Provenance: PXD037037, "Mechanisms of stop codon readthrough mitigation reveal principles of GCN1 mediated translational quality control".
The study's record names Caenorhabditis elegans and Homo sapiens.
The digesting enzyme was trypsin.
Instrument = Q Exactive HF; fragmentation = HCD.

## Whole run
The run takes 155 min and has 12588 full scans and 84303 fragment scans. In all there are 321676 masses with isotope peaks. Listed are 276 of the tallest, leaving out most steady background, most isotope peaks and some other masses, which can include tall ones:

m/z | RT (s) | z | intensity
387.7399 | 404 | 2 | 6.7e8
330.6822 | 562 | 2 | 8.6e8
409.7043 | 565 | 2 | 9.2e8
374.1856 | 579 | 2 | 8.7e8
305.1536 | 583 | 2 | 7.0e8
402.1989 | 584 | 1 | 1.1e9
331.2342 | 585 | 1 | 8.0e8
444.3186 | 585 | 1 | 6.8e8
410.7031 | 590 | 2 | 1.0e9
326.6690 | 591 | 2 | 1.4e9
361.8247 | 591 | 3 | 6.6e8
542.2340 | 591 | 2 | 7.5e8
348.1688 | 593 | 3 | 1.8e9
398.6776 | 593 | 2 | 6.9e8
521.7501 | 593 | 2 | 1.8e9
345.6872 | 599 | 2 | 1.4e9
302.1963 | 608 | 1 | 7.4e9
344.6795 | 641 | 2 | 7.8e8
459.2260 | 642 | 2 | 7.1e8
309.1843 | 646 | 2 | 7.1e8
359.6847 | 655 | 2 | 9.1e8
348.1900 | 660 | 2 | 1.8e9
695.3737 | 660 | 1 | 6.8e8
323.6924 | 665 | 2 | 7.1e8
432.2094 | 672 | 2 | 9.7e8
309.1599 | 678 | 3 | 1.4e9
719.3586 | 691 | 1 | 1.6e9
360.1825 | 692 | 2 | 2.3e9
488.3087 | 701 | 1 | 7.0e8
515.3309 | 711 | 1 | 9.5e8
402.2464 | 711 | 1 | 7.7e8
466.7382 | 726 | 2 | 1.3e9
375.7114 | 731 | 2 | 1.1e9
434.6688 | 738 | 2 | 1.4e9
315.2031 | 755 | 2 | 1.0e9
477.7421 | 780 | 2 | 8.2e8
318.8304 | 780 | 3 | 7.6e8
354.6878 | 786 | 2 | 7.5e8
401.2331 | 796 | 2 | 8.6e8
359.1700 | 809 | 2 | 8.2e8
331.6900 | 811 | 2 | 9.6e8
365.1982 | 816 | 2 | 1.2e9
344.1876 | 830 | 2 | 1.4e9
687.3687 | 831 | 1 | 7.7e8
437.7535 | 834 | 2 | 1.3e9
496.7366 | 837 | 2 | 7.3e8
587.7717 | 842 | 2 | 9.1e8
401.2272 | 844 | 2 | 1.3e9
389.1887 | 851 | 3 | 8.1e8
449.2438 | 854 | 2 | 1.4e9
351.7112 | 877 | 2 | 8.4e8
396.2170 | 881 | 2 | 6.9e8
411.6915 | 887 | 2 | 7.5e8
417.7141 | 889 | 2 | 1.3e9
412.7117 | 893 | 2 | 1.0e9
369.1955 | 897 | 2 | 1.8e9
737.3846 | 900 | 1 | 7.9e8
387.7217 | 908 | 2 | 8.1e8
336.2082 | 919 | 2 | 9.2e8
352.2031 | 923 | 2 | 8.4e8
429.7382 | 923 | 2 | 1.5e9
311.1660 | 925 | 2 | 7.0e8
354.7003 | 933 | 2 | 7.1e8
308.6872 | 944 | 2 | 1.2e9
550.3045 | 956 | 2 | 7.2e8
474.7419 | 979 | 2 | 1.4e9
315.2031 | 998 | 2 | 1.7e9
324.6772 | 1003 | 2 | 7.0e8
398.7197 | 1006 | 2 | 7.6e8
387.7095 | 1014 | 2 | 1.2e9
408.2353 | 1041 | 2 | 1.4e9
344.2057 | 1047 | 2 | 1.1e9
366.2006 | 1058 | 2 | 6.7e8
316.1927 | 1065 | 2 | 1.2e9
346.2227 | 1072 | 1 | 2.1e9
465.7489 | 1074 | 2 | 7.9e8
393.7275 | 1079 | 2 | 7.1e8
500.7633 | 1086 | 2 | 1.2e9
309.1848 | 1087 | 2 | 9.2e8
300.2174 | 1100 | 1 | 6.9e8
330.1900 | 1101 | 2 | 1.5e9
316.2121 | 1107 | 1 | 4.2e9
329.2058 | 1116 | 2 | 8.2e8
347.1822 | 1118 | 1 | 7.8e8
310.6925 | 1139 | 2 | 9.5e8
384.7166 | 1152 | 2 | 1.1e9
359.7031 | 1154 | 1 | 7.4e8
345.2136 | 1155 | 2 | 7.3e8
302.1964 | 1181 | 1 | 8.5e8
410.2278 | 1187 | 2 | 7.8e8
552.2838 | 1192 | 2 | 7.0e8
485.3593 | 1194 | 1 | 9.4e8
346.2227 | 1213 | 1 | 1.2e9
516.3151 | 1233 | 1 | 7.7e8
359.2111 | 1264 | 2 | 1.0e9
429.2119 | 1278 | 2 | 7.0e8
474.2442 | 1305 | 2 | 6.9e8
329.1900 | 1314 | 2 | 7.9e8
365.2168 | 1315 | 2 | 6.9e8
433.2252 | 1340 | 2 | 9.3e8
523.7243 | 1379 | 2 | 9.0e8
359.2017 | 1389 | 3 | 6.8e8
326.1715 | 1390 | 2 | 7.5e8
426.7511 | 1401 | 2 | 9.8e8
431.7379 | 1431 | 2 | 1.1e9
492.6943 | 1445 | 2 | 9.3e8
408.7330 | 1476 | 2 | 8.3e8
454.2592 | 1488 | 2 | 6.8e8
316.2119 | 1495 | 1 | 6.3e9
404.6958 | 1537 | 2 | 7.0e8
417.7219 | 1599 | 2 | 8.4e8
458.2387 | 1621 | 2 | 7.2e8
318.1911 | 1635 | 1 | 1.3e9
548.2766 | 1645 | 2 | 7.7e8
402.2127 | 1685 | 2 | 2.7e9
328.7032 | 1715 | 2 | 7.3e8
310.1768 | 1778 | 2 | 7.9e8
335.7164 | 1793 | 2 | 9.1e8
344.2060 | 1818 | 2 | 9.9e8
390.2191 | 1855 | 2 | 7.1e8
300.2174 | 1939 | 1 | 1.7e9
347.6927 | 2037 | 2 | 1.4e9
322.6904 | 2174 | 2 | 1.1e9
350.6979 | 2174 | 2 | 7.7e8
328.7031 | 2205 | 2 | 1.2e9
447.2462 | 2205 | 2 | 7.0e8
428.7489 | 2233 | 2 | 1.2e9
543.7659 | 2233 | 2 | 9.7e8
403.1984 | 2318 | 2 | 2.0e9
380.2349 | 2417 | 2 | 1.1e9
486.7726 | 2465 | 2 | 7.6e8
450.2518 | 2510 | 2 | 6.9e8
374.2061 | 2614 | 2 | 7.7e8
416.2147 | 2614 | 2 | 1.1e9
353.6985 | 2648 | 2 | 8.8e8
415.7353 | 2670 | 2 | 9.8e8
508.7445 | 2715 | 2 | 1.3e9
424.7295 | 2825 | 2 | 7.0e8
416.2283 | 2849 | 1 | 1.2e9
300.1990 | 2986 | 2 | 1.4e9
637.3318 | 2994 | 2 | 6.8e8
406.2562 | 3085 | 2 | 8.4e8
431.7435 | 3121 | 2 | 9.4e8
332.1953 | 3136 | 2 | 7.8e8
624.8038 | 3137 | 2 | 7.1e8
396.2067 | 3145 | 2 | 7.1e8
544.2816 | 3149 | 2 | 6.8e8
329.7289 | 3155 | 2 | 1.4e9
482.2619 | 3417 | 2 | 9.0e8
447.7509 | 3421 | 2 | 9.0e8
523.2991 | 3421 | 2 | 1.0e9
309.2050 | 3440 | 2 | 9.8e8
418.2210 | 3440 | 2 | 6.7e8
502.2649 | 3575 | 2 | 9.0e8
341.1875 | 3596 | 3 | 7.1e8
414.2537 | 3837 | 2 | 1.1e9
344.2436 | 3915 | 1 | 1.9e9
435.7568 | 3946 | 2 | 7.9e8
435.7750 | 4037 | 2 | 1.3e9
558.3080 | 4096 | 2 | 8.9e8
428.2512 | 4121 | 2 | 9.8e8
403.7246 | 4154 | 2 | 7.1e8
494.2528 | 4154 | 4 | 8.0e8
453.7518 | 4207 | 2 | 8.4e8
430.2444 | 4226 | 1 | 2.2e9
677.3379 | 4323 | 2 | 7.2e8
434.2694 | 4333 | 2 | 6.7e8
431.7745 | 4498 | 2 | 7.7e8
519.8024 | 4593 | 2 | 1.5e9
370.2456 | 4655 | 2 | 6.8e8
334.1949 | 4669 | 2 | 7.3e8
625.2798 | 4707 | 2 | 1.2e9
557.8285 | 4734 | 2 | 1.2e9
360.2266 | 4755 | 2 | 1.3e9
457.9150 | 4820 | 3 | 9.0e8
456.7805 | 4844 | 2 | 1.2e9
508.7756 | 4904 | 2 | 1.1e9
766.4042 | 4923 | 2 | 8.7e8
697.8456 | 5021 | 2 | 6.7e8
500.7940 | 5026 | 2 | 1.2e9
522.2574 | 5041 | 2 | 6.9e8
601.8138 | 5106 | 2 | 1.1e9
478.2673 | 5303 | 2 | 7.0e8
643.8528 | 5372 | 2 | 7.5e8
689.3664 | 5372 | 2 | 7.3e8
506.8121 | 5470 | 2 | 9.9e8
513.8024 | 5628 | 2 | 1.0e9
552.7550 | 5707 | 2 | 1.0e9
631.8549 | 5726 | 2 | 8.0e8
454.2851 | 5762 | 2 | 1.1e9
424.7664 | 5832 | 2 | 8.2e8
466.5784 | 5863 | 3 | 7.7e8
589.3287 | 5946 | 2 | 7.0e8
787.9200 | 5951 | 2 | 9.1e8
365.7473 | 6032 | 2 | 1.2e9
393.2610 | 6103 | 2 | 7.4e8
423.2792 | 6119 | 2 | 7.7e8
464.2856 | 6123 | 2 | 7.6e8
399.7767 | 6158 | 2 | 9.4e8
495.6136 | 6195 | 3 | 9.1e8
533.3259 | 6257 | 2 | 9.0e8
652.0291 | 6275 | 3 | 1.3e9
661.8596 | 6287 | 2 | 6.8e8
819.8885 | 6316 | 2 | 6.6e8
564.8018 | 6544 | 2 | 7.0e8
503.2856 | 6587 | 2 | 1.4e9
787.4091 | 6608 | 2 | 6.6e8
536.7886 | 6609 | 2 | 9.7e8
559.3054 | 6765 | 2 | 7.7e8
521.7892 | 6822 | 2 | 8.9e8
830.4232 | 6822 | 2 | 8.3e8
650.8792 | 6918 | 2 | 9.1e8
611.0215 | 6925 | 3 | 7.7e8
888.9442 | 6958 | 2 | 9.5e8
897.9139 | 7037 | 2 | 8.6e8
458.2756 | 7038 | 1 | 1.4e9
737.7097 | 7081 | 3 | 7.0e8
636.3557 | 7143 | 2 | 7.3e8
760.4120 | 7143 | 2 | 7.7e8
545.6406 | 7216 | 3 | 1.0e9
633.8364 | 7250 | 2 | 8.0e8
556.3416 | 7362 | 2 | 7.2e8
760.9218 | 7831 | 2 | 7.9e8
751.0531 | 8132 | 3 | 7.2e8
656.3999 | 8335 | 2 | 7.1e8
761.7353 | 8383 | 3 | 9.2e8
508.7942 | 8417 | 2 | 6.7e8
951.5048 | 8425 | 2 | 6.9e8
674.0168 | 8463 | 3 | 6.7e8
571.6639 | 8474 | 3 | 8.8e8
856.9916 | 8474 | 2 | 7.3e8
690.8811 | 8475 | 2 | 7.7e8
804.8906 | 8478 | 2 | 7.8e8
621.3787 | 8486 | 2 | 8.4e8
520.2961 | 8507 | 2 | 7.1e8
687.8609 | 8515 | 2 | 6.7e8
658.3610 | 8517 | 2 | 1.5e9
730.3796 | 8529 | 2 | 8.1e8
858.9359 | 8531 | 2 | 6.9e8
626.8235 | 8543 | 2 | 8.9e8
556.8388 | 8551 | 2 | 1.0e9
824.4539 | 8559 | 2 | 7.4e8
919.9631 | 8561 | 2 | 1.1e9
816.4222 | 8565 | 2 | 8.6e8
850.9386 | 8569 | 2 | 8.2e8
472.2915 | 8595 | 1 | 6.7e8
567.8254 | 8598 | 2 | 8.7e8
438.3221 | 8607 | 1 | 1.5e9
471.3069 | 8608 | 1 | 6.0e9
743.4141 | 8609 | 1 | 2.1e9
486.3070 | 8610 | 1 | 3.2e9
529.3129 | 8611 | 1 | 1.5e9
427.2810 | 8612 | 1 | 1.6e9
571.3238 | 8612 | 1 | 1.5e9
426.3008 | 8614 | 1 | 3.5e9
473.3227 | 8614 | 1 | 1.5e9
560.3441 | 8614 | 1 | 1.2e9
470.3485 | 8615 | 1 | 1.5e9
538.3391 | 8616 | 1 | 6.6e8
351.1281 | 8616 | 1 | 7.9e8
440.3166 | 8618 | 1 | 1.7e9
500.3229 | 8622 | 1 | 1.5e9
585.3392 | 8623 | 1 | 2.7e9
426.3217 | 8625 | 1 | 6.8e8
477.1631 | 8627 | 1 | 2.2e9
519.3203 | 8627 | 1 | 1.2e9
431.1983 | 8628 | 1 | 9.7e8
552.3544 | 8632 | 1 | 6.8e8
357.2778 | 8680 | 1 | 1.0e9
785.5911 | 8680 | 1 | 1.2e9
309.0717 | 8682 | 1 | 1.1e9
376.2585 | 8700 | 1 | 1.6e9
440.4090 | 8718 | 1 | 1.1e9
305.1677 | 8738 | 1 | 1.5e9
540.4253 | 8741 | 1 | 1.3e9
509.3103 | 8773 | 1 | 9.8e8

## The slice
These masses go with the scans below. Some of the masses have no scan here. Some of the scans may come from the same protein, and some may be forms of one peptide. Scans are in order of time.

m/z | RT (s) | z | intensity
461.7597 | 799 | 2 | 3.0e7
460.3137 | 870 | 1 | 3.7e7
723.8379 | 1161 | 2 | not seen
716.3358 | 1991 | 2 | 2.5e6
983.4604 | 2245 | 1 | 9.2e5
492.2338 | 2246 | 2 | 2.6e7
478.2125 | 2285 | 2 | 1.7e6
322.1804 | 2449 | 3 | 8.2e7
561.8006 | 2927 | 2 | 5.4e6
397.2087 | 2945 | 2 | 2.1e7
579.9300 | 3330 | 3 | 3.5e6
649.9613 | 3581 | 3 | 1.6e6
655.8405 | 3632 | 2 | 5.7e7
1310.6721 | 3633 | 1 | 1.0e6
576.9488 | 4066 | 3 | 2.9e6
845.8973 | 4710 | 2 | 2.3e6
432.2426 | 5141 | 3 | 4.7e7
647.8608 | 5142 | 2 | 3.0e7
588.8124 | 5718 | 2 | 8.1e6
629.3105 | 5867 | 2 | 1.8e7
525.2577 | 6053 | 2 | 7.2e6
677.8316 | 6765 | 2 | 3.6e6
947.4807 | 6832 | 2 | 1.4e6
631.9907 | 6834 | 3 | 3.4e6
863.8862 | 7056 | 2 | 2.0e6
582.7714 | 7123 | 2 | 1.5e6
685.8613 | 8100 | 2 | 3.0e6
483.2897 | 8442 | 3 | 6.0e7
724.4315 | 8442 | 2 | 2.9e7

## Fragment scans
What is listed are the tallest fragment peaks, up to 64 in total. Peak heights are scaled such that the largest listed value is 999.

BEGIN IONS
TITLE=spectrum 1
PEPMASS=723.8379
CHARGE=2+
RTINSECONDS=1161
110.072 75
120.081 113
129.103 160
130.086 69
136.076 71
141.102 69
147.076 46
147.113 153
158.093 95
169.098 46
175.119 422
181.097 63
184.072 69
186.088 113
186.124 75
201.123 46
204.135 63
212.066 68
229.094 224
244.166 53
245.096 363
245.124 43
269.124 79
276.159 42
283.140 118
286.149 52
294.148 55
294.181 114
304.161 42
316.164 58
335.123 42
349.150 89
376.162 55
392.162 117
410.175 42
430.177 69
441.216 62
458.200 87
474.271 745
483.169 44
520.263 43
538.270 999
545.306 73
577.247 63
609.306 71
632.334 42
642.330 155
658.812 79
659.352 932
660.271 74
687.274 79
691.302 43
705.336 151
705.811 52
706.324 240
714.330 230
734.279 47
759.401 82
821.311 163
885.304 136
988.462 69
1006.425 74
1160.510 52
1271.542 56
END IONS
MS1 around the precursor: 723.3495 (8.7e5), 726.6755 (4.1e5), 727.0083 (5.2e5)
Fragment assignments:
* 175.12 = y1+
* 304.16 = y2+
* 759.40 = y6+
* 988.46 = y8+
* 1160.51 = y10+
* 658.81 = y11++
* 286.15 = b2+
* 458.20 = b4+
* 687.27 = b6+
* 1271.54 = b11+
* 158.09 = y1-NH3+
* 269.12 = b2-NH3+
* 714.33 = p-H2O++
Putative peptide: ERGDNDEQVVER via the M+1 peak
Confidence in the match: 0.99

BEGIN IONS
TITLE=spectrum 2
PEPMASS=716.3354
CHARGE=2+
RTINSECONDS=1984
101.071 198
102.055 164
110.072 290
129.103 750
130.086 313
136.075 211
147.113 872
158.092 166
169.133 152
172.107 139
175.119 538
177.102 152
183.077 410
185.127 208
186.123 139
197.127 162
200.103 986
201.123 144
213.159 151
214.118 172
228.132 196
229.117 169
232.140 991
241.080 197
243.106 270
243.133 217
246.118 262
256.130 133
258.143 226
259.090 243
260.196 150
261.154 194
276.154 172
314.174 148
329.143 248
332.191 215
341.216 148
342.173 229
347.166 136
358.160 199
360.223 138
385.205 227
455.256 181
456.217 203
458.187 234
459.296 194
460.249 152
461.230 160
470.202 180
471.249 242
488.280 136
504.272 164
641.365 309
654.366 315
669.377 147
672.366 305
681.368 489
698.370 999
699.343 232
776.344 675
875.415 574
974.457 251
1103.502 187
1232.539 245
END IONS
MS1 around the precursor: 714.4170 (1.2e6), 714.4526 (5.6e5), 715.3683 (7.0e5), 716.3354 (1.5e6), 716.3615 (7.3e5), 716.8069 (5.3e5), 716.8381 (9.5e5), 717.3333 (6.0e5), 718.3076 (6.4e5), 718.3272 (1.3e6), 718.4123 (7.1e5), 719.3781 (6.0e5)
Fragment assignments:
* 147.11 = y1+
* 261.15 = y2+
* 332.19 = y3+
* 461.23 = y4+
* 776.34 = y7+
* 875.42 = y8+
* 1103.50 = y10+
* 200.10 = b2+
* 329.14 = b3+
* 458.19 = b4+
* 129.10 = y1-H2O+
* 130.09 = y1-NH3+
* 183.08 = b2-NH3+
* 172.11 = a2+
* 358.16 = int. EEV
* 385.21 = int. EVVG
* 101.07 = imm Q
* 102.06 = imm E
Putative peptide: AQEEVVGEEEANK
Confidence in the match: 0.99

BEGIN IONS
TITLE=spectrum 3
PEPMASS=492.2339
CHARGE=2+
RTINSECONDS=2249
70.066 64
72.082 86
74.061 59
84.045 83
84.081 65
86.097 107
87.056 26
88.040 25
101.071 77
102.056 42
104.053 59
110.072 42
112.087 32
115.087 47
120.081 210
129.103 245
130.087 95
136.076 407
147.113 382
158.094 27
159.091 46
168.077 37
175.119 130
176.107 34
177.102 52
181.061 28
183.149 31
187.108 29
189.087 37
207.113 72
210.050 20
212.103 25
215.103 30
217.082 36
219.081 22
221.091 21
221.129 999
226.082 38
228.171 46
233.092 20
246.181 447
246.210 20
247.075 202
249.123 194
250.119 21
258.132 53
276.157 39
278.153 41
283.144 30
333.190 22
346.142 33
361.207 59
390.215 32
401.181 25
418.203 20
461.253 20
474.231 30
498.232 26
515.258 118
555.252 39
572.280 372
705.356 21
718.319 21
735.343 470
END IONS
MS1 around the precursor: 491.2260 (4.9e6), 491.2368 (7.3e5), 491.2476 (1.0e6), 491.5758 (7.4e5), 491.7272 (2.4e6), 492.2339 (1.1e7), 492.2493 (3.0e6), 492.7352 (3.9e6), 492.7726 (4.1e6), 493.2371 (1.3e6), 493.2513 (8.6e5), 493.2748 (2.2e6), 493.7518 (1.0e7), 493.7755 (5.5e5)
Fragment assignments:
* 175.12 = y1+
* 418.20 = y3+
* 515.26 = y4+
* 258.13 = y4++
* 572.28 = y5+
* 735.34 = y6+
* 249.12 = b2+
* 158.09 = y1-NH3+
* 401.18 = y3-NH3+
* 498.23 = y4-NH3+
* 555.25 = y5-NH3+
* 718.32 = y6-NH3+
* 74.06 = a1+
* 221.13 = a2+
* 212.10 = int. PN
* 221.09 = int. YG
* 70.07 = imm P
* 84.05 = imm E-H2O
* 87.06 = imm N
* 102.06 = imm E
* 112.09 = imm R-NH3
* 120.08 = imm F
* 136.08 = imm Y
Putative peptide: TFYGPNER
Confidence in the match: 0.99

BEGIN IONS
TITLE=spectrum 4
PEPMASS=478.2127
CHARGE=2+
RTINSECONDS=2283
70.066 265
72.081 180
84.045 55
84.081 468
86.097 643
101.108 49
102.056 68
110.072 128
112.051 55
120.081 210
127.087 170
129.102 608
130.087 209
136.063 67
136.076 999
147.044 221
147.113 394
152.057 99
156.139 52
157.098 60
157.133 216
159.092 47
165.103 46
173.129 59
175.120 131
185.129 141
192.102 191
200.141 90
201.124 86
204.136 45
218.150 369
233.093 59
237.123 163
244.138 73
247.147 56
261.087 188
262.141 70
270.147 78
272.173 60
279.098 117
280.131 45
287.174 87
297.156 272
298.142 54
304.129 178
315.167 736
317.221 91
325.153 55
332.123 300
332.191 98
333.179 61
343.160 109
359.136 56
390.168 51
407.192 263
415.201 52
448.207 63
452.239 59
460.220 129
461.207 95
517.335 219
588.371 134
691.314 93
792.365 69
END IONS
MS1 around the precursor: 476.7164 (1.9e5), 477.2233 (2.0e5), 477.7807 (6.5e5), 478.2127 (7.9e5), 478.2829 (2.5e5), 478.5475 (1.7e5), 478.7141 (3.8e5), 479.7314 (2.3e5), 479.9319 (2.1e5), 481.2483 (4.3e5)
Fragment assignments:
* 147.11 = y1+
* 262.14 = y2+
* 333.18 = y3+
* 448.21 = y4+
* 691.31 = y6+
* 792.37 = y7+
* 129.10 = y1-H2O+
* 130.09 = y1-NH3+
* 315.17 = y3-H2O+
* 304.13 = b3-H2O+
* 237.12 = a2+
* 359.14 = int. GWD
* 84.08 = imm K-NH3
* 101.11 = imm K
* 136.08 = imm Y
* 159.09 = imm W
Putative peptide: YTGWDADK
Confidence in the match: 0.99

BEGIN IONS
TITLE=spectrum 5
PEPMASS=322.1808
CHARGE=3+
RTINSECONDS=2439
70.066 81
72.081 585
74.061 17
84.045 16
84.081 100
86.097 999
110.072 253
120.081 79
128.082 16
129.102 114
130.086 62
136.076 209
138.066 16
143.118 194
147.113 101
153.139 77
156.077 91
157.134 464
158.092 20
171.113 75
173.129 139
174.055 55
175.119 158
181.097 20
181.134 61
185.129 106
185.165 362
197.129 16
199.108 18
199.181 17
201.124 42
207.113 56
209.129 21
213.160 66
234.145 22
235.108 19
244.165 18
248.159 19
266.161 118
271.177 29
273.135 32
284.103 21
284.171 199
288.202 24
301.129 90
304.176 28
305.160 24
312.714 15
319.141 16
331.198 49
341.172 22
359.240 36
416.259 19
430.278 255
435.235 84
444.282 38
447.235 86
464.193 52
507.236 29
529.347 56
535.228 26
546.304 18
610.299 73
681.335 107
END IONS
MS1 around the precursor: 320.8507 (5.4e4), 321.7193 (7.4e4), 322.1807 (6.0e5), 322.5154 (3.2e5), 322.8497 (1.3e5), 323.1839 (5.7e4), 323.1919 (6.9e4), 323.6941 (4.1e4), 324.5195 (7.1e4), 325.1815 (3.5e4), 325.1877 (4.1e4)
Fragment assignments:
* 147.11 = y1+
* 74.06 = y1++
* 284.17 = y2+
* 447.24 = y3+
* 610.30 = y4+
* 681.34 = y5+
* 341.17 = y5++
* 185.13 = b2+
* 129.10 = y1-H2O+
* 130.09 = y1-NH3+
* 266.16 = y2-H2O+
* 157.13 = a2+
* 143.12 = int. VA-CO
* 171.11 = int. VA
* 185.17 = int. LV-CO
* 207.11 = int. AY-CO
* 213.16 = int. LV
* 235.11 = int. AY
* 273.14 = int. YH-CO
* 301.13 = int. YH
* 464.19 = int. YYH
* 535.23 = int. AYYH
* 72.08 = imm V
* 84.08 = imm K-NH3
* 86.10 = imm L/I
* 110.07 = imm H
* 136.08 = imm Y
Putative peptide: ALVAYYHK
Confidence in the match: 0.99

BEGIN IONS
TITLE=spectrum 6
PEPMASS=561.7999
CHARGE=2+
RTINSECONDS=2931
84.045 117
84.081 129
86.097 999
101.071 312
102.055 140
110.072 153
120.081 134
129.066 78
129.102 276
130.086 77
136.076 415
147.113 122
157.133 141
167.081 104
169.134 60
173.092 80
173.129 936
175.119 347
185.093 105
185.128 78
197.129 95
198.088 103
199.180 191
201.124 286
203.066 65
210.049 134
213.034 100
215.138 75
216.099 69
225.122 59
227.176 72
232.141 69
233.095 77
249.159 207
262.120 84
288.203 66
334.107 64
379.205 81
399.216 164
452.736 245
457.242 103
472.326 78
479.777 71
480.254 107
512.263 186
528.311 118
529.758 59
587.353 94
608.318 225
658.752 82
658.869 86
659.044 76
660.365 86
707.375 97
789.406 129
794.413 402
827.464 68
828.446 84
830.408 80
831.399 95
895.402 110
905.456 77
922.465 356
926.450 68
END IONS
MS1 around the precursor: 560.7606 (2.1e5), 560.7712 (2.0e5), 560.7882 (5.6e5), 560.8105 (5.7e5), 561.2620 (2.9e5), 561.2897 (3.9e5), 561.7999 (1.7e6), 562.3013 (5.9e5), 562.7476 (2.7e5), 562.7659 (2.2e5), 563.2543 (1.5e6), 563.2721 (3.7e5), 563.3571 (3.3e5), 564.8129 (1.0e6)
Fragment assignments:
* 175.12 = y1+
* 232.14 = y2+
* 379.21 = y3+
* 480.25 = y4+
* 608.32 = y5+
* 707.38 = y6+
* 794.41 = y7+
* 922.47 = y8+
* 201.12 = b2+
* 905.46 = y8-NH3+
* 452.74 = y8-H2O++
* 173.13 = a2+
* 84.05 = imm Q-NH3
* 101.07 = imm Q
* 120.08 = imm F
Putative peptide: TVQSVQTFGR
Confidence in the match: 0.99

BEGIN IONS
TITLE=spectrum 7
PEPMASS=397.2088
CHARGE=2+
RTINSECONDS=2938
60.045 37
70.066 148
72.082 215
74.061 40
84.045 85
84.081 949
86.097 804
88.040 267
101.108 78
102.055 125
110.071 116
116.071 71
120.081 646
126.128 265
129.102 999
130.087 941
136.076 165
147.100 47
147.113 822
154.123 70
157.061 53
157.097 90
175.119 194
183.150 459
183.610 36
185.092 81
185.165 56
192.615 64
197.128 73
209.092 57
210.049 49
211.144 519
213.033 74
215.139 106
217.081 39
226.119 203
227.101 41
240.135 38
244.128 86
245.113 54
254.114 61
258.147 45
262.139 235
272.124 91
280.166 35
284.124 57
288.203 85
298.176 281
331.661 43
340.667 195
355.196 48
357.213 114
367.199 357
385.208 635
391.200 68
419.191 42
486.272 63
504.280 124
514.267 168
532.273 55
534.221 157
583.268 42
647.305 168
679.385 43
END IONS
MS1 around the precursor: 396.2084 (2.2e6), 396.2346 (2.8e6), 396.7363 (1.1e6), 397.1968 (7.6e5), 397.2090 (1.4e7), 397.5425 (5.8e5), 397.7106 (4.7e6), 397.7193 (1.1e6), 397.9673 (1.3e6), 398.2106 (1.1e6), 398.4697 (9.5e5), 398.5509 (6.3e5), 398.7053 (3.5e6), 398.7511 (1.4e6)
Fragment assignments:
* 147.11 = y1+
* 262.14 = y2+
* 298.18 = b3+
* 532.27 = b5+
* 647.31 = b6+
* 129.10 = y1-H2O+
* 130.09 = y1-NH3+
* 244.13 = y2-H2O+
* 245.11 = y2-NH3+
* 280.17 = b3-H2O+
* 514.27 = b5-H2O+
* 60.05 = a1+
* 504.28 = a5+
* 70.07 = imm P
* 84.08 = imm K-NH3
* 86.10 = imm L/I
* 88.04 = imm D
* 101.11 = imm K
* 136.08 = imm Y
Putative peptide: SLPYADK
Confidence in the match: 0.35
Could also be: something unlisted (confidence 0.65)

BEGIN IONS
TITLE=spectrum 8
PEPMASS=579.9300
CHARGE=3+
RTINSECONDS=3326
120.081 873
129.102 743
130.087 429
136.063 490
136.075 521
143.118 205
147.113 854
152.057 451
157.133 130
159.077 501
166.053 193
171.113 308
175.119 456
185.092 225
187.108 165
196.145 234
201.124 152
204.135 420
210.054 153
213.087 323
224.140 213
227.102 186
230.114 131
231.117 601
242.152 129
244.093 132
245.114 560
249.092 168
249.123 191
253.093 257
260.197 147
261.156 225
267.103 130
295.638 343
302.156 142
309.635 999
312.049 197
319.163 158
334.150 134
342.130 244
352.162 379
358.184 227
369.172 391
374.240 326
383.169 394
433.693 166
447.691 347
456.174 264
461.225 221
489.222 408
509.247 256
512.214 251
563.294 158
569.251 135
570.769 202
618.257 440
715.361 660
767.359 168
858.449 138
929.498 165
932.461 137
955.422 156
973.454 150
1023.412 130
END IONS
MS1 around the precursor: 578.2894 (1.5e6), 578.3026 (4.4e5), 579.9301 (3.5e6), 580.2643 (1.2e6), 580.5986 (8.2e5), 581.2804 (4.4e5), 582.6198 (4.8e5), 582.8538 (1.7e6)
Fragment assignments:
* 147.11 = y1+
* 260.20 = y2+
* 374.24 = y3+
* 715.36 = y6+
* 358.18 = y6++
* 973.45 = y8+
* 253.09 = b2+
* 352.16 = b3+
* 489.22 = b4+
* 245.11 = b4++
* 618.26 = b5+
* 309.64 = b5++
* 383.17 = b6++
* 447.69 = b7++
* 1023.41 = b8+
* 512.21 = b8++
* 129.10 = y1-H2O+
* 130.09 = y1-NH3+
* 334.15 = b3-H2O+
* 461.23 = a4+
* 185.09 = int. PD-CO
* 213.09 = int. PD
* 227.10 = int. EP
* 244.09 = int. EN
* 342.13 = int. EPD
* 456.17 = int. PDEN
* 120.08 = imm F
Putative peptide: HDVHEFEEPDENLK
Confidence in the match: 0.99

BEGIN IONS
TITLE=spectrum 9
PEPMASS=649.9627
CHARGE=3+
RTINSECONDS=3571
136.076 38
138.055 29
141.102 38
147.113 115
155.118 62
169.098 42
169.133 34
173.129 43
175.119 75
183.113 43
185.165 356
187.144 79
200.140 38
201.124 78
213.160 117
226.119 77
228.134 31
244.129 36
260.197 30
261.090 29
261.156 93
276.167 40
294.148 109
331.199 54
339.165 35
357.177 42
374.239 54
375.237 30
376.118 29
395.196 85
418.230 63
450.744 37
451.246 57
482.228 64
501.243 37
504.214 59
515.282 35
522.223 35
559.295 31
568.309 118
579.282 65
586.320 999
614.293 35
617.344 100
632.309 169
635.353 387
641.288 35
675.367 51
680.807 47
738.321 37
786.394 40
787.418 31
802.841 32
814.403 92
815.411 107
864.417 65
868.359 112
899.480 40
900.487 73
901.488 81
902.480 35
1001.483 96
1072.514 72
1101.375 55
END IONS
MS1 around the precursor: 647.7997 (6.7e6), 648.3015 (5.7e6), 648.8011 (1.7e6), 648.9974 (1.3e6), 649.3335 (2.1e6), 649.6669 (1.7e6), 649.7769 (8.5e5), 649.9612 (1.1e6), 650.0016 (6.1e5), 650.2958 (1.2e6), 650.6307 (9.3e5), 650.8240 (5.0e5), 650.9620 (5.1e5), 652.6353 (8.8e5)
Fragment assignments:
* 175.12 = y1+
* 276.17 = y2+
* 375.24 = y3+
* 635.35 = y5+
* 864.42 = y7+
* 1001.48 = y8+
* 501.24 = y8++
* 1072.51 = y9+
* 680.81 = y11++
* 738.32 = y12++
* 802.84 = y13++
* 868.36 = y14++
* 213.16 = b2+
* 617.34 = y5-H2O+
* 185.17 = a2+
* 376.12 = int. MED
* 136.08 = imm Y
Putative peptide: VIMEDC(+57.02)QAHNDPYVTR
Confidence in the match: 0.99

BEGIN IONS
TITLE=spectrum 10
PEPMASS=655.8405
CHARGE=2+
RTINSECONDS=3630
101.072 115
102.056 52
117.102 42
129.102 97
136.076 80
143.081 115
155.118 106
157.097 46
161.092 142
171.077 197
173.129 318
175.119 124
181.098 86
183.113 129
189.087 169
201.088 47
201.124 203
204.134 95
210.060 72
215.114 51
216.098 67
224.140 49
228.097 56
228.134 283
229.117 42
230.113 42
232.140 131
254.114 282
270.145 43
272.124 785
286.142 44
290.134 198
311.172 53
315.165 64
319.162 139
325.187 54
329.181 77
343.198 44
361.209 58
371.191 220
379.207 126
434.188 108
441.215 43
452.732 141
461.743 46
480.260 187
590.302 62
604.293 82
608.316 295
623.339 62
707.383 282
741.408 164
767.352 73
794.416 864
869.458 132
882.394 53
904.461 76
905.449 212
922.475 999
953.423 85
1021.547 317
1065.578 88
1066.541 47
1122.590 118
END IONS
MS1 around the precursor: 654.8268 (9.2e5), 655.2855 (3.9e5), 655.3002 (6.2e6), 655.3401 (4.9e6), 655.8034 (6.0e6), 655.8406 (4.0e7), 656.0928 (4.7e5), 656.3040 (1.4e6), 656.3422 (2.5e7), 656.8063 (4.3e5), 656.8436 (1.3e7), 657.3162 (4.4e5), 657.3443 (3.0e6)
Against scan 6, the neutral mass is about 188.08 Da heavier. The peaks in common include that scan's y1+, y2+, y3+, y4+, y5+, y6+, y7+ and y8+.
Fragment assignments:
* 175.12 = y1+
* 232.14 = y2+
* 379.21 = y3+
* 480.26 = y4+
* 608.32 = y5+
* 707.38 = y6+
* 794.42 = y7+
* 922.48 = y8+
* 461.74 = y8++
* 1021.55 = y9+
* 1122.59 = y10+
* 189.09 = b2+
* 290.13 = b3+
* 604.29 = b6+
* 215.11 = y2-NH3+
* 590.30 = y5-H2O+
* 904.46 = y8-H2O+
* 905.45 = y8-NH3+
* 452.73 = y8-H2O++
* 171.08 = b2-H2O+
* 272.12 = b3-H2O+
* 371.19 = b4-H2O+
* 161.09 = a2+
* 173.13 = int. TV-CO
* 183.11 = int. TV-H2O
* 201.12 = int. TV
* 216.10 = int. QS
* 228.13 = int. VQ
* 230.11 = int. QT
* 311.17 = int. TVQ-H2O
* 315.17 = int. VQS
* 329.18 = int. TVQ
* 101.07 = imm Q
Putative peptide: TSTVQSVQTFGR
Confidence in the match: 0.99

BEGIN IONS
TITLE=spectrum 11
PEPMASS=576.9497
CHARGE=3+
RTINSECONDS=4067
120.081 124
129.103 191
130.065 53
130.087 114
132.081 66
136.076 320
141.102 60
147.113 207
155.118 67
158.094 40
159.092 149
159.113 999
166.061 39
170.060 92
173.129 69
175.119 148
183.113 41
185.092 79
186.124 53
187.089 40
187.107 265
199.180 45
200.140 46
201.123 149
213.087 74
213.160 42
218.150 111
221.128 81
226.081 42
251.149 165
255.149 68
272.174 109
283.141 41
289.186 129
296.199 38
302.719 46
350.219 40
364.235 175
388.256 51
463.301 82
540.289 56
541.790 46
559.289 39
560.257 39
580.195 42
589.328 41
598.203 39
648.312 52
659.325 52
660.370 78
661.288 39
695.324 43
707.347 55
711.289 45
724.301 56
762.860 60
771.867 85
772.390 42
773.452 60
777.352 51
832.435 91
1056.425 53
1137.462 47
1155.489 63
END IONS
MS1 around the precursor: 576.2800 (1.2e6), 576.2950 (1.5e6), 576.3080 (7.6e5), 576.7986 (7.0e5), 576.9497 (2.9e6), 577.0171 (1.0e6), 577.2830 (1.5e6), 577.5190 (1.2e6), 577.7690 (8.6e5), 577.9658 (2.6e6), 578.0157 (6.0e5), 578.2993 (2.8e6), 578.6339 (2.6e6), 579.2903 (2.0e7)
Fragment assignments:
* 147.11 = y1+
* 218.15 = y2+
* 289.19 = y3+
* 388.26 = y4+
* 832.44 = y8+
* 541.79 = y10++
* 707.35 = y13++
* 771.87 = y14++
* 187.11 = b2+
* 129.10 = y1-H2O+
* 130.09 = y1-NH3+
* 200.14 = y2-H2O+
* 201.12 = y2-NH3+
* 648.31 = y12-NH3++
* 762.86 = y14-H2O++
* 159.11 = a2+
* 251.15 = int. HL
Putative peptide: SVETDDHLSEEVVAAK
Confidence in the match: 0.99

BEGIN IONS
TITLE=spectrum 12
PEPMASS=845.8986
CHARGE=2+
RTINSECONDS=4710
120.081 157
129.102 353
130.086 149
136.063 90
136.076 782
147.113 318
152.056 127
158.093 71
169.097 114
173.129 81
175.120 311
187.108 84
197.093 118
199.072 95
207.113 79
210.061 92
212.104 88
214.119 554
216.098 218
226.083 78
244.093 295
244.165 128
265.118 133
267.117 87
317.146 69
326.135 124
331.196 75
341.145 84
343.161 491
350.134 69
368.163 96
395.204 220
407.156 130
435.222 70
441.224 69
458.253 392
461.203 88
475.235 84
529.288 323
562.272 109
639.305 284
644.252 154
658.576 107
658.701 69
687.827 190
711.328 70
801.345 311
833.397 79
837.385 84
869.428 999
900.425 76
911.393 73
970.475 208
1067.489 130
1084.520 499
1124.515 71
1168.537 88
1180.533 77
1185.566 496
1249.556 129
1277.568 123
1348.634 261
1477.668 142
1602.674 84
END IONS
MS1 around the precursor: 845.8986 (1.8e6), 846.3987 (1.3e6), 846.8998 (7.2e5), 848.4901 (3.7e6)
Fragment assignments:
* 175.12 = y1+
* 458.25 = y3+
* 529.29 = y4+
* 869.43 = y7+
* 435.22 = y7++
* 970.48 = y8+
* 1084.52 = y9+
* 1185.57 = y10+
* 1348.63 = y11+
* 1477.67 = y12+
* 214.12 = b2+
* 343.16 = b3+
* 158.09 = y1-NH3+
* 441.22 = y3-NH3+
* 1067.49 = y9-NH3+
* 1168.54 = y10-NH3+
* 197.09 = b2-NH3+
* 326.14 = b3-NH3+
* 837.39 = p-NH3++
* 169.10 = int. AP
* 212.10 = int. PN
* 216.10 = int. TN
* 226.08 = int. NE-H2O
* 244.09 = int. NE
* 265.12 = int. YT
* 317.15 = int. TNT
* 341.15 = int. PNE
* 407.16 = int. NEY
* 136.08 = imm Y
Putative peptide: VNEYTNTPNEAPWR
Confidence in the match: 0.99

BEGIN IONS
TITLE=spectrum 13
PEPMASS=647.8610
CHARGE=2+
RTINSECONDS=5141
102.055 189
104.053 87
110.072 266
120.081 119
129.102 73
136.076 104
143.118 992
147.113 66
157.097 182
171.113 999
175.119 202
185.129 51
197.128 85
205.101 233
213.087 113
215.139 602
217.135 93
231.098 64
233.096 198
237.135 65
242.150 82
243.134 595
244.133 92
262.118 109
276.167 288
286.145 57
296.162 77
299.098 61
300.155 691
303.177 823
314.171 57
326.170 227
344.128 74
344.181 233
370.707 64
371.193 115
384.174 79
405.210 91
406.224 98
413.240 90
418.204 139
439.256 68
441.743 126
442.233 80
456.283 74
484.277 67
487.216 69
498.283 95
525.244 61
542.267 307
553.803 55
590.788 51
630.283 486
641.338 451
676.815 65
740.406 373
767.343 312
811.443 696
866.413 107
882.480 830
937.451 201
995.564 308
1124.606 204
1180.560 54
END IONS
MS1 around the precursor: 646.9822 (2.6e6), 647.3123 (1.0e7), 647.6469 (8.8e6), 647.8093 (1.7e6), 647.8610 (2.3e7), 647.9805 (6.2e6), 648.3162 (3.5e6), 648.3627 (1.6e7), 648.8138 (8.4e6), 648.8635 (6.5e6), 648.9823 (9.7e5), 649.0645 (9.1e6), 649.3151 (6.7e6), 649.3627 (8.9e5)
Fragment assignments:
* 175.12 = y1+
* 276.17 = y2+
* 405.21 = y3+
* 542.27 = y4+
* 641.34 = y5+
* 740.41 = y6+
* 370.71 = y6++
* 811.44 = y7+
* 406.22 = y7++
* 882.48 = y8+
* 441.74 = y8++
* 995.56 = y9+
* 498.28 = y9++
* 1124.61 = y10+
* 171.11 = b2+
* 300.16 = b3+
* 413.24 = b4+
* 484.28 = b5+
* 525.24 = y4-NH3+
* 553.80 = y10-H2O++
* 143.12 = a2+
* 456.28 = a5+
* 185.13 = int. LA
* 213.09 = int. ET-H2O
* 215.14 = int. IE-CO
* 231.10 = int. ET
* 237.14 = int. VH
* 242.15 = int. AAV
* 243.13 = int. IE
* 296.16 = int. ELA-H2O
* 314.17 = int. ELA
* 102.06 = imm E
* 110.07 = imm H
Putative peptide: GIELAAVVHETR
Confidence in the match: 0.99

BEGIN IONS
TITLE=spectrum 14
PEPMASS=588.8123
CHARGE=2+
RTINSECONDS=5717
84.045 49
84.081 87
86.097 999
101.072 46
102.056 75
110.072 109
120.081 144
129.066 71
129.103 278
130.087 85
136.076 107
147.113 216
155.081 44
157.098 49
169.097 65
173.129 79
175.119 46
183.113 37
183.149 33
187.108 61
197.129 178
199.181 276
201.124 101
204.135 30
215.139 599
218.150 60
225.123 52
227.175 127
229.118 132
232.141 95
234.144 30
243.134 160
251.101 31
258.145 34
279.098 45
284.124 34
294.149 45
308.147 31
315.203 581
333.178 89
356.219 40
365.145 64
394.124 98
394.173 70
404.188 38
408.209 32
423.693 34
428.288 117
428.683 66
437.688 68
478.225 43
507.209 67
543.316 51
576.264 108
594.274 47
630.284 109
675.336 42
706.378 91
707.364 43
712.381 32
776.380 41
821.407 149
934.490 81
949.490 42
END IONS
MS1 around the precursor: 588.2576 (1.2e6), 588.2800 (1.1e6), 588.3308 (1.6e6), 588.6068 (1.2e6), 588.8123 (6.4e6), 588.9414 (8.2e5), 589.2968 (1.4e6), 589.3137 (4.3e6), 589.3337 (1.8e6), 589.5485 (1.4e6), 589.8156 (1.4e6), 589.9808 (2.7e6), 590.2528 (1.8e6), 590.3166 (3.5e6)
Fragment assignments:
* 147.11 = y1+
* 218.15 = y2+
* 315.20 = y3+
* 428.29 = y4+
* 543.32 = y5+
* 706.38 = y6+
* 821.41 = y7+
* 934.49 = y8+
* 243.13 = b2+
* 356.22 = b3+
* 129.10 = y1-H2O+
* 130.09 = y1-NH3+
* 201.12 = y2-NH3+
* 225.12 = b2-H2O+
* 102.06 = a1+
* 215.14 = a2+
* 169.10 = int. PA
* 199.18 = int. II-CO
* 227.18 = int. II
* 229.12 = int. ID
* 251.10 = int. DY-CO
* 279.10 = int. DY
* 394.12 = int. DYD
* 507.21 = int. IDYD
* 84.05 = imm E-H2O
* 84.08 = imm K-NH3
* 86.10 = imm L/I
* 136.08 = imm Y
Putative peptide: EIIDYDLPAK
Confidence in the match: 0.99

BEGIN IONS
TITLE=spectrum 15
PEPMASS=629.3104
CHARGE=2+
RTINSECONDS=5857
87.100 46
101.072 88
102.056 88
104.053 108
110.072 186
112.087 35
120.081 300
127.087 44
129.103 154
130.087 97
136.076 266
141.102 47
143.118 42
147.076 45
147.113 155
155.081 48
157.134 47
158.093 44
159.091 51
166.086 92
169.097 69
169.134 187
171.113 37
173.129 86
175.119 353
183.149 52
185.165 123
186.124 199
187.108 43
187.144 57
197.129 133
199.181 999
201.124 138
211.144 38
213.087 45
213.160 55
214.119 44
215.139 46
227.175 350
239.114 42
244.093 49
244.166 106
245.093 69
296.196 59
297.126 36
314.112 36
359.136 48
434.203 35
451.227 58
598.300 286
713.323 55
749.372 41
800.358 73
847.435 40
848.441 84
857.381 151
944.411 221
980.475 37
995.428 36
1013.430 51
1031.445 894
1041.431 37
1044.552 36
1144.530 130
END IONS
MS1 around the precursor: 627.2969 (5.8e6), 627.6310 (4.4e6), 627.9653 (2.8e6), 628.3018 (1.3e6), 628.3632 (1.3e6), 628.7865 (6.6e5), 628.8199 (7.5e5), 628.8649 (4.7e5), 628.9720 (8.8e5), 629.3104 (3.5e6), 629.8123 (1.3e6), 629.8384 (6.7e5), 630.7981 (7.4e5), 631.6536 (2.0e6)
Fragment assignments:
* 175.12 = y1+
* 451.23 = y3+
* 598.30 = y4+
* 713.32 = y5+
* 800.36 = y6+
* 857.38 = y7+
* 944.41 = y8+
* 1031.45 = y9+
* 1144.53 = y10+
* 227.18 = b2+
* 158.09 = y1-NH3+
* 434.20 = y3-NH3+
* 1013.43 = y9-H2O+
* 296.20 = b3-H2O+
* 199.18 = a2+
* 173.13 = int. LS-CO
* 201.12 = int. LS
* 102.06 = imm E
* 112.09 = imm R-NH3
* 120.08 = imm F
Putative peptide: ILSSGSDFFER
Confidence in the match: 0.99

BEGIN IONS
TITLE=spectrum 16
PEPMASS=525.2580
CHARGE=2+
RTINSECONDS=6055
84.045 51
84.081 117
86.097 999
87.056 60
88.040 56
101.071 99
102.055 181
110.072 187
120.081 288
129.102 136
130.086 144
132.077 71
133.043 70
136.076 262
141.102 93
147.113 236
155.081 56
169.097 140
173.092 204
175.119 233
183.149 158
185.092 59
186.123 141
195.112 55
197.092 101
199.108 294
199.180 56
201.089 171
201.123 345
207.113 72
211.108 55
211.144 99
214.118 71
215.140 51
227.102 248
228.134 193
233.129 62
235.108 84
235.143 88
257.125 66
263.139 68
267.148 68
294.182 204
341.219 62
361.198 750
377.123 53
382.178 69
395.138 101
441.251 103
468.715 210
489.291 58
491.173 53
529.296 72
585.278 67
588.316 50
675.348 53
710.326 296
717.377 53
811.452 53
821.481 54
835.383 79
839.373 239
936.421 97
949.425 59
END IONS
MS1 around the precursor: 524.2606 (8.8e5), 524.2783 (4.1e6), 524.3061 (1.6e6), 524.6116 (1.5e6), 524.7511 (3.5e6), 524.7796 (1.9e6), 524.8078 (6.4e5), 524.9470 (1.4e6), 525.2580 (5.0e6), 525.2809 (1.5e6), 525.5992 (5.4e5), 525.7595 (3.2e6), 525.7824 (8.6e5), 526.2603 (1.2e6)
Fragment assignments:
* 175.12 = y1+
* 361.20 = y2+
* 710.33 = y5+
* 839.37 = y6+
* 936.42 = y7+
* 468.72 = y7++
* 211.14 = b2+
* 183.15 = a2+
* 84.05 = imm E-H2O
* 86.10 = imm L/I
* 88.04 = imm D
* 102.06 = imm E
* 120.08 = imm F
Putative peptide: LPESFDWR
Confidence in the match: 0.98

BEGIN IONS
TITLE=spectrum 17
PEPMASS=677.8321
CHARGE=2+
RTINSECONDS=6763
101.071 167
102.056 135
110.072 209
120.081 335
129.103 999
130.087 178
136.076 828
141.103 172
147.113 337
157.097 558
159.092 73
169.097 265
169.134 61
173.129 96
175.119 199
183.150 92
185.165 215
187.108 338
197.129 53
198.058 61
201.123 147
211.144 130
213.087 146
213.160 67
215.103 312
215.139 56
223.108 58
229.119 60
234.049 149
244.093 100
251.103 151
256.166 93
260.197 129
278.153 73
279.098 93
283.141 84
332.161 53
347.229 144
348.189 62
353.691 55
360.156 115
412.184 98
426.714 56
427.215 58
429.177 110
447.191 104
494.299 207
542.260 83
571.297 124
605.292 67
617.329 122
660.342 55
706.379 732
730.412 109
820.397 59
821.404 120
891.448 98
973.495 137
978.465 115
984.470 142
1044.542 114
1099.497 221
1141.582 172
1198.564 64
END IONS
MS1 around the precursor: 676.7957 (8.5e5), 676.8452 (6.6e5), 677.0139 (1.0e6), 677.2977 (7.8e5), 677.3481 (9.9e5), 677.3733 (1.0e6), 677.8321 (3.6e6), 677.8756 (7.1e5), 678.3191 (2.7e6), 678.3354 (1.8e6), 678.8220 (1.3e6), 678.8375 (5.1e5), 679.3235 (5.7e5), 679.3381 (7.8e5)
Fragment assignments:
* 147.11 = y1+
* 260.20 = y2+
* 347.23 = y3+
* 494.30 = y4+
* 706.38 = y6+
* 353.69 = y6++
* 821.40 = y7+
* 984.47 = y8+
* 1099.50 = y9+
* 1198.56 = y10+
* 157.10 = b2+
* 256.17 = b3+
* 130.09 = y1-NH3+
* 129.10 = a2+
* 173.13 = int. SI-CO
* 187.11 = int. VD-CO
* 201.12 = int. SI
* 213.09 = int. DP
* 215.10 = int. VD
* 251.10 = int. DY-CO
* 279.10 = int. DY
* 360.16 = int. PDF
* 447.19 = int. PDFS
* 120.08 = imm F
* 136.08 = imm Y
Putative peptide: GVVDYDPDFSIK
Confidence in the match: 0.99

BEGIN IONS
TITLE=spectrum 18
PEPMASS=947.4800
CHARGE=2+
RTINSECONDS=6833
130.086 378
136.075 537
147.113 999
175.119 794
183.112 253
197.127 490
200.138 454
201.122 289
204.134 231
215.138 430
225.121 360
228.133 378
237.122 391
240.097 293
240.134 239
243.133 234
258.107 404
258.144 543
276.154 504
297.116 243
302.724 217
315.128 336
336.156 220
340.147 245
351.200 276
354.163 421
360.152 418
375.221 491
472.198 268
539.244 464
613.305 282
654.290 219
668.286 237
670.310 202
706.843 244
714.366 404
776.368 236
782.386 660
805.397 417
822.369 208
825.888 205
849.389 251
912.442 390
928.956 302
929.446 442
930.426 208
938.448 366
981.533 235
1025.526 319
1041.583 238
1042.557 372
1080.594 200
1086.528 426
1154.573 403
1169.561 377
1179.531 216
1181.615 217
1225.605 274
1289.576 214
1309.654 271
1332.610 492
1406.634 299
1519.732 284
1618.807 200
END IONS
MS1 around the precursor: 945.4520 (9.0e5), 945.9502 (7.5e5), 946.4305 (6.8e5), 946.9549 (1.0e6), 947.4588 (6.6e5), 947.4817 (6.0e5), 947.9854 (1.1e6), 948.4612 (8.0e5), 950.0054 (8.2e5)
Fragment assignments:
* 147.11 = y1+
* 276.15 = y2+
* 375.22 = y3+
* 1080.59 = y9+
* 1309.65 = y11+
* 243.13 = b2+
* 472.20 = b4+
* 1179.53 = b10+
* 654.29 = b11++
* 1406.63 = b12+
* 1519.73 = b13+
* 1618.81 = b14+
* 130.09 = y1-NH3+
* 258.14 = y2-H2O+
* 225.12 = b2-H2O+
* 340.15 = b3-H2O+
* 1289.58 = b11-H2O+
* 215.14 = a2+
Putative peptide: ELDNINDHLDQVLVEK
Confidence in the match: 0.99

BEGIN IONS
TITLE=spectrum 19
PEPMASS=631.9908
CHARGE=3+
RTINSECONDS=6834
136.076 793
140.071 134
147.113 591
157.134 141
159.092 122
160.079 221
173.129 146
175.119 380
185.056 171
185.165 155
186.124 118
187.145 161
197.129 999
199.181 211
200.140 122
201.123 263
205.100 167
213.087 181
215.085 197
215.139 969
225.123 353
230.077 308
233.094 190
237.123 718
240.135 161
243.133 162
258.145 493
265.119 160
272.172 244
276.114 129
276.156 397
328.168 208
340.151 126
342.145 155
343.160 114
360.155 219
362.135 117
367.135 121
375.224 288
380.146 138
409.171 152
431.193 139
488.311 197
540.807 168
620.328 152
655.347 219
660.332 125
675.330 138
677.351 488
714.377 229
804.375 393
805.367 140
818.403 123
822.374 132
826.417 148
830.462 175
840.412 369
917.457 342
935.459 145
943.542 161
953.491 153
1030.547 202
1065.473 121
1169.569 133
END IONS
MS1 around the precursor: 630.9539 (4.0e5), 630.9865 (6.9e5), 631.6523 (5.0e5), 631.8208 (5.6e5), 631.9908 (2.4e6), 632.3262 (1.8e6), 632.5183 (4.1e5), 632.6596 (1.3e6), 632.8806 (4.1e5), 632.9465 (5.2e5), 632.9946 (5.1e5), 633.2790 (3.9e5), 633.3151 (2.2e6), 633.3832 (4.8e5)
The same neutral mass as scan 18, in a different charge state and at about the same time. Shared peaks include that scan's b2+, y1+, y2+ and y3+.
Fragment assignments:
* 147.11 = y1+
* 276.16 = y2+
* 375.22 = y3+
* 488.31 = y4+
* 830.46 = y7+
* 943.54 = y8+
* 540.81 = y9++
* 655.35 = y11++
* 826.42 = y14++
* 243.13 = b2+
* 258.15 = y2-H2O+
* 225.12 = b2-H2O+
* 340.15 = b3-H2O+
* 215.14 = a2+
* 343.16 = int. LDN
* 367.14 = int. NDH
Putative peptide: ELDNINDHLDQVLVEK
Confidence in the match: 0.99
Likely also present: MTLLEEELER (2+), giving y1+ 175.12, b2+ 233.09, y5+ 675.33, y6+ 804.38, y7+ 917.46, y8+ 1030.55

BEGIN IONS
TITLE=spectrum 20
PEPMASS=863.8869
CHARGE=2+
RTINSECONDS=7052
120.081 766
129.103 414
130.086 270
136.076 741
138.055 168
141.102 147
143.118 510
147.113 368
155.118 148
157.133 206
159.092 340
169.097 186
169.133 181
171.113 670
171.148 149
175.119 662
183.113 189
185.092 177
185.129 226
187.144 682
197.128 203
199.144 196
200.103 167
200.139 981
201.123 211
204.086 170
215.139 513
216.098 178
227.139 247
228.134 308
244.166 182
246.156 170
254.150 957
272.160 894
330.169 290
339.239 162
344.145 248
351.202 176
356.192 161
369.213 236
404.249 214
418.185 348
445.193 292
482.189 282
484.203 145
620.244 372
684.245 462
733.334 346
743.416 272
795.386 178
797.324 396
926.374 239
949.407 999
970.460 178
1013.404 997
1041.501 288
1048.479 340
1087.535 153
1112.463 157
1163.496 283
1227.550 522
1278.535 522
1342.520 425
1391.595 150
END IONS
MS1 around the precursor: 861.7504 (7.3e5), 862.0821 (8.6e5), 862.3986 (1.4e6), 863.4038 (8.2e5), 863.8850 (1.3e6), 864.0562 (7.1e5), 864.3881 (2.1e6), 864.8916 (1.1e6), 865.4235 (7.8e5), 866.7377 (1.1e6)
Fragment assignments:
* 175.12 = y1+
* 482.19 = y3+
* 684.25 = y5+
* 797.32 = y6+
* 926.37 = y7+
* 1013.40 = y8+
* 1112.46 = y9+
* 1342.52 = y11+
* 171.11 = b2+
* 272.16 = b3+
* 418.19 = y3-CH4SO+
* 620.24 = y5-CH4SO+
* 733.33 = y6-CH4SO+
* 949.41 = y8-CH4SO+
* 1048.48 = y9-CH4SO+
* 1163.50 = y10-CH4SO+
* 1278.54 = y11-CH4SO+
* 254.15 = b3-H2O+
* 143.12 = a2+
* 244.17 = a3+
* 330.17 = int. TLD
* 344.15 = int. LDD
* 445.19 = int. TLDD
Putative peptide: GLTLDDVSELSDM(+15.99)C(+57.02)R
Confidence in the match: 0.99

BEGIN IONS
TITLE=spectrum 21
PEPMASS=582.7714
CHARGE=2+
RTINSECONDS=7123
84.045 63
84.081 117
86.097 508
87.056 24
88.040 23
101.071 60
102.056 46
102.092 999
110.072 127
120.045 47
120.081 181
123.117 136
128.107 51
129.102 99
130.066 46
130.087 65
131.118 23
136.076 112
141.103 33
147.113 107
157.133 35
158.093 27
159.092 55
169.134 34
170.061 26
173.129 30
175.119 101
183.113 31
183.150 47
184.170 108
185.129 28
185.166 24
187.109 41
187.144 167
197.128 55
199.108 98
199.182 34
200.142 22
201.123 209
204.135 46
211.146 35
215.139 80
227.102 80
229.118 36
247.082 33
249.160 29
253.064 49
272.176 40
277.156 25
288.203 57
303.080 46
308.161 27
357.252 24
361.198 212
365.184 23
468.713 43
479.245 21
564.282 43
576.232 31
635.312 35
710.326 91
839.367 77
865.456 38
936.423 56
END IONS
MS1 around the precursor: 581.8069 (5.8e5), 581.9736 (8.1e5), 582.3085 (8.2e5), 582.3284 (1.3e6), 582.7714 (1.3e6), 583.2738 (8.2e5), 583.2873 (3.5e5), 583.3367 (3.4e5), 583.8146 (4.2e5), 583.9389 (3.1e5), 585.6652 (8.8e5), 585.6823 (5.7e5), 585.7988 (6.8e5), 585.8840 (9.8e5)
Compared with scan 16, the neutral mass is about 115.03 Da heavier. Shared peaks include scan 16's y1+, y2+, y5+, y6+, y7+ and y7++.
Fragment assignments:
* 175.12 = y1+
* 361.20 = y2+
* 710.33 = y5+
* 839.37 = y6+
* 936.42 = y7+
* 468.71 = y7++
* 229.12 = b2+
* 158.09 = y1-NH3+
* 308.16 = b3-H2O+
* 88.04 = a1+
* 201.12 = a2+
* 576.23 = int. PESFD
* 84.05 = imm E-H2O
* 86.10 = imm L/I
* 102.06 = imm E
* 120.08 = imm F
* 159.09 = imm W
Putative peptide: DLPESFDWR
Confidence in the match: 0.98

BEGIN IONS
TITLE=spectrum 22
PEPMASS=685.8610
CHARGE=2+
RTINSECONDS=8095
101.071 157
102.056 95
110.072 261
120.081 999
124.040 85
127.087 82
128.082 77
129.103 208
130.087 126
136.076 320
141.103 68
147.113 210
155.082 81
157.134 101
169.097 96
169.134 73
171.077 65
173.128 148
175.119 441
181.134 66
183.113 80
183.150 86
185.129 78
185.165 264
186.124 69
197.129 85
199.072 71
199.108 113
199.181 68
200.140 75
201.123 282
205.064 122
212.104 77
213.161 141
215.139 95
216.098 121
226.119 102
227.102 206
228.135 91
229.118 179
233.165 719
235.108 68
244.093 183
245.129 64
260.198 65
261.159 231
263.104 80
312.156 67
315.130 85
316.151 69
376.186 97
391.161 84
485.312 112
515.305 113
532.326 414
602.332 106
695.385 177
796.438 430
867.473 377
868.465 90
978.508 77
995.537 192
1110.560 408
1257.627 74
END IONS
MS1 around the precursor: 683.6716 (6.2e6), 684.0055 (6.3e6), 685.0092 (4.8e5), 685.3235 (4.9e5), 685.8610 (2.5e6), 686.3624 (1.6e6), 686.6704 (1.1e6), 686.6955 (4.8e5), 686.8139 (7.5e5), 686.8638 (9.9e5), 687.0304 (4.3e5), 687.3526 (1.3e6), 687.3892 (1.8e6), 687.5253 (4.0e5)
Fragment assignments:
* 175.12 = y1+
* 532.33 = y4+
* 695.39 = y5+
* 796.44 = y6+
* 867.47 = y7+
* 995.54 = y8+
* 1110.56 = y9+
* 1257.63 = y10+
* 261.16 = b2+
* 376.19 = b3+
* 978.51 = y8-NH3+
* 233.17 = a2+
* 216.10 = int. DQ-CO
* 235.11 = int. FD-CO
* 244.09 = int. DQ
* 245.13 = int. PF
* 263.10 = int. FD
* 315.13 = int. DQA
* 391.16 = int. FDQ
* 101.07 = imm Q
* 120.08 = imm F
* 136.08 = imm Y
Putative peptide: LFDQATYPFIR
Confidence in the match: 0.99

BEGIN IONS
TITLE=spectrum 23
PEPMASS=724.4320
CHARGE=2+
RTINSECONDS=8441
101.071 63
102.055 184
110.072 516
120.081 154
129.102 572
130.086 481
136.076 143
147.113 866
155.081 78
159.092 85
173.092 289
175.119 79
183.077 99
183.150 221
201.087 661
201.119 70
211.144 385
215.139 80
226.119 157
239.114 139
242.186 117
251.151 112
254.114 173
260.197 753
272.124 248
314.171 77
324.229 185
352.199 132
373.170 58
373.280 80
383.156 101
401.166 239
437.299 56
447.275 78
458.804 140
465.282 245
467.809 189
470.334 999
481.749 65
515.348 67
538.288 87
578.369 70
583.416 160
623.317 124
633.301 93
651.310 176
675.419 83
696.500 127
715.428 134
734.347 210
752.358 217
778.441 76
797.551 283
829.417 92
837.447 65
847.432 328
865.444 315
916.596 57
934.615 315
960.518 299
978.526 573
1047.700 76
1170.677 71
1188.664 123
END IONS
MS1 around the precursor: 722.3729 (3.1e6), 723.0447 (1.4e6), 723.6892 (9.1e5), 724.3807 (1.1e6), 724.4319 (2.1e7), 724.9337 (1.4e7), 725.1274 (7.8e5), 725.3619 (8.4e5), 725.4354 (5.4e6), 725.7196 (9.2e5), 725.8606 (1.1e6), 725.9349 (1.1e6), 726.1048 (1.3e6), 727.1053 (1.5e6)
Fragment assignments:
* 147.11 = y1+
* 260.20 = y2+
* 373.28 = y3+
* 470.33 = y4+
* 583.42 = y5+
* 696.50 = y6+
* 797.55 = y7+
* 934.62 = y8+
* 467.81 = y8++
* 1047.70 = y9+
* 201.09 = b2+
* 272.12 = b3+
* 401.17 = b4+
* 651.31 = b6+
* 752.36 = b7+
* 865.44 = b8+
* 978.53 = b9+
* 538.29 = b10++
* 1188.66 = b11+
* 129.10 = y1-H2O+
* 130.09 = y1-NH3+
* 242.19 = y2-H2O+
* 916.60 = y8-H2O+
* 458.80 = y8-H2O++
* 515.35 = y9-H2O++
* 183.08 = b2-H2O+
* 254.11 = b3-H2O+
* 383.16 = b4-H2O+
* 633.30 = b6-H2O+
* 734.35 = b7-H2O+
* 847.43 = b8-H2O+
* 960.52 = b9-H2O+
* 102.06 = a1+
* 173.09 = a2+
* 373.17 = a4+
* 623.32 = a6+
* 837.45 = a8+
* 715.43 = p-H2O++
* 183.15 = int. LP-CO
* 211.14 = int. LP
* 215.14 = int. TL
* 239.11 = int. HT
* 251.15 = int. LH
* 314.17 = int. AEL
* 324.23 = int. LLP
* 352.20 = int. LHT
* 465.28 = int. LHTL
* 110.07 = imm H
Putative peptide: EAAELHTLLPLLK
Confidence in the match: 0.99

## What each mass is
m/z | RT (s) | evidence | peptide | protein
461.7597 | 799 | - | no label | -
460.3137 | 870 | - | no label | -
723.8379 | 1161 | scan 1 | ERGDNDEQVVER via the M+1 peak | tag-273
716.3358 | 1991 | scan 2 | AQEEVVGEEEANK | tag-273
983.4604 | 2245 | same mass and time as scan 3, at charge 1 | TFYGPNER | Peroxiredoxin-like 2A (Q22020)
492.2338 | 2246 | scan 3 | TFYGPNER | Peroxiredoxin-like 2A (Q22020)
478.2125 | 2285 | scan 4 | YTGWDADK | pud-1.2
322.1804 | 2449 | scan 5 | ALVAYYHK | rps-16
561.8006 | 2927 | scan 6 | TVQSVQTFGR | rps-16
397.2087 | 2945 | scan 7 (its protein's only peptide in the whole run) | SLPYADK (only a guess) | nhr-47, if the peptide is right (rests on one peptide)
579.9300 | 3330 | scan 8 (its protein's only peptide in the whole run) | HDVHEFEEPDENLK | Solute carrier organic anion transporter family member (Q9XWC5) (rests on one peptide)
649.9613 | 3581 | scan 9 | VIMEDC(+57.02)QAHNDPYVTR | npp-3
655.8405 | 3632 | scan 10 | TSTVQSVQTFGR | rps-16
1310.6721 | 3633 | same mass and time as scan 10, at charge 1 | TSTVQSVQTFGR | rps-16
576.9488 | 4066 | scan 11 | SVETDDHLSEEVVAAK | mrck-1
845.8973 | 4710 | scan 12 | VNEYTNTPNEAPWR | mrp-7
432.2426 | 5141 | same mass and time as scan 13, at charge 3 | GIELAAVVHETR | Peroxiredoxin-like 2A (Q22020)
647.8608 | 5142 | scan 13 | GIELAAVVHETR | Peroxiredoxin-like 2A (Q22020)
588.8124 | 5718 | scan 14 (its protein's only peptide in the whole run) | EIIDYDLPAK | dap-1 (rests on one peptide)
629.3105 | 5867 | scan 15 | ILSSGSDFFER | CUB-like domain-containing protein (Q93765)
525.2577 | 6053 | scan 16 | LPESFDWR | tag-196
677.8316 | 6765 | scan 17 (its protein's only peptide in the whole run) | GVVDYDPDFSIK | nuaf-1 (rests on one peptide)
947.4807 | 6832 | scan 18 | ELDNINDHLDQVLVEK | mrck-1
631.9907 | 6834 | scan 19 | ELDNINDHLDQVLVEK | mrck-1
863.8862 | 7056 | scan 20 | GLTLDDVSELSDM(+15.99)C(+57.02)R | acl-2
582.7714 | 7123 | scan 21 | DLPESFDWR | tag-196
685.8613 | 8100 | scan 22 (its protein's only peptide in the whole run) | LFDQATYPFIR | cdk-9 (rests on one peptide)
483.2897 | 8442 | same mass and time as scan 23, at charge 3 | EAAELHTLLPLLK | Peroxiredoxin-like 2A (Q22020)
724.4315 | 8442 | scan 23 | EAAELHTLLPLLK | Peroxiredoxin-like 2A (Q22020)

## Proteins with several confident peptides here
- Scans 1 and 2: 2 peptides of LIM zinc-binding domain-containing protein (tag-273, A0A061AD47). These scans cover residues 432-443 and 565-577 of its 891 residues.
- Scans 3, 13 and 23: 3 peptides of Peroxiredoxin-like 2A (CELE_R53.5, Q22020). These scans cover residues 88-100, 103-114 and 135-142 of its 219 residues.
- Scans 5, 6 and 10: 3 peptides of Small ribosomal subunit protein uS9 (rps-16, Q22054). These scans cover residues 2-13 and 89-96 of its 144 residues.
- Scans 11, 18 and 19: 2 peptides of Serine/threonine-protein kinase mrck-1 (mrck-1, O01583). These scans cover residues 553-568 and 641-656 of its 1592 residues.
- Scans 16 and 21: 2 peptides of Cathepsin F (tag-196, O16454). These scans cover residues 263-271 of its 477 residues.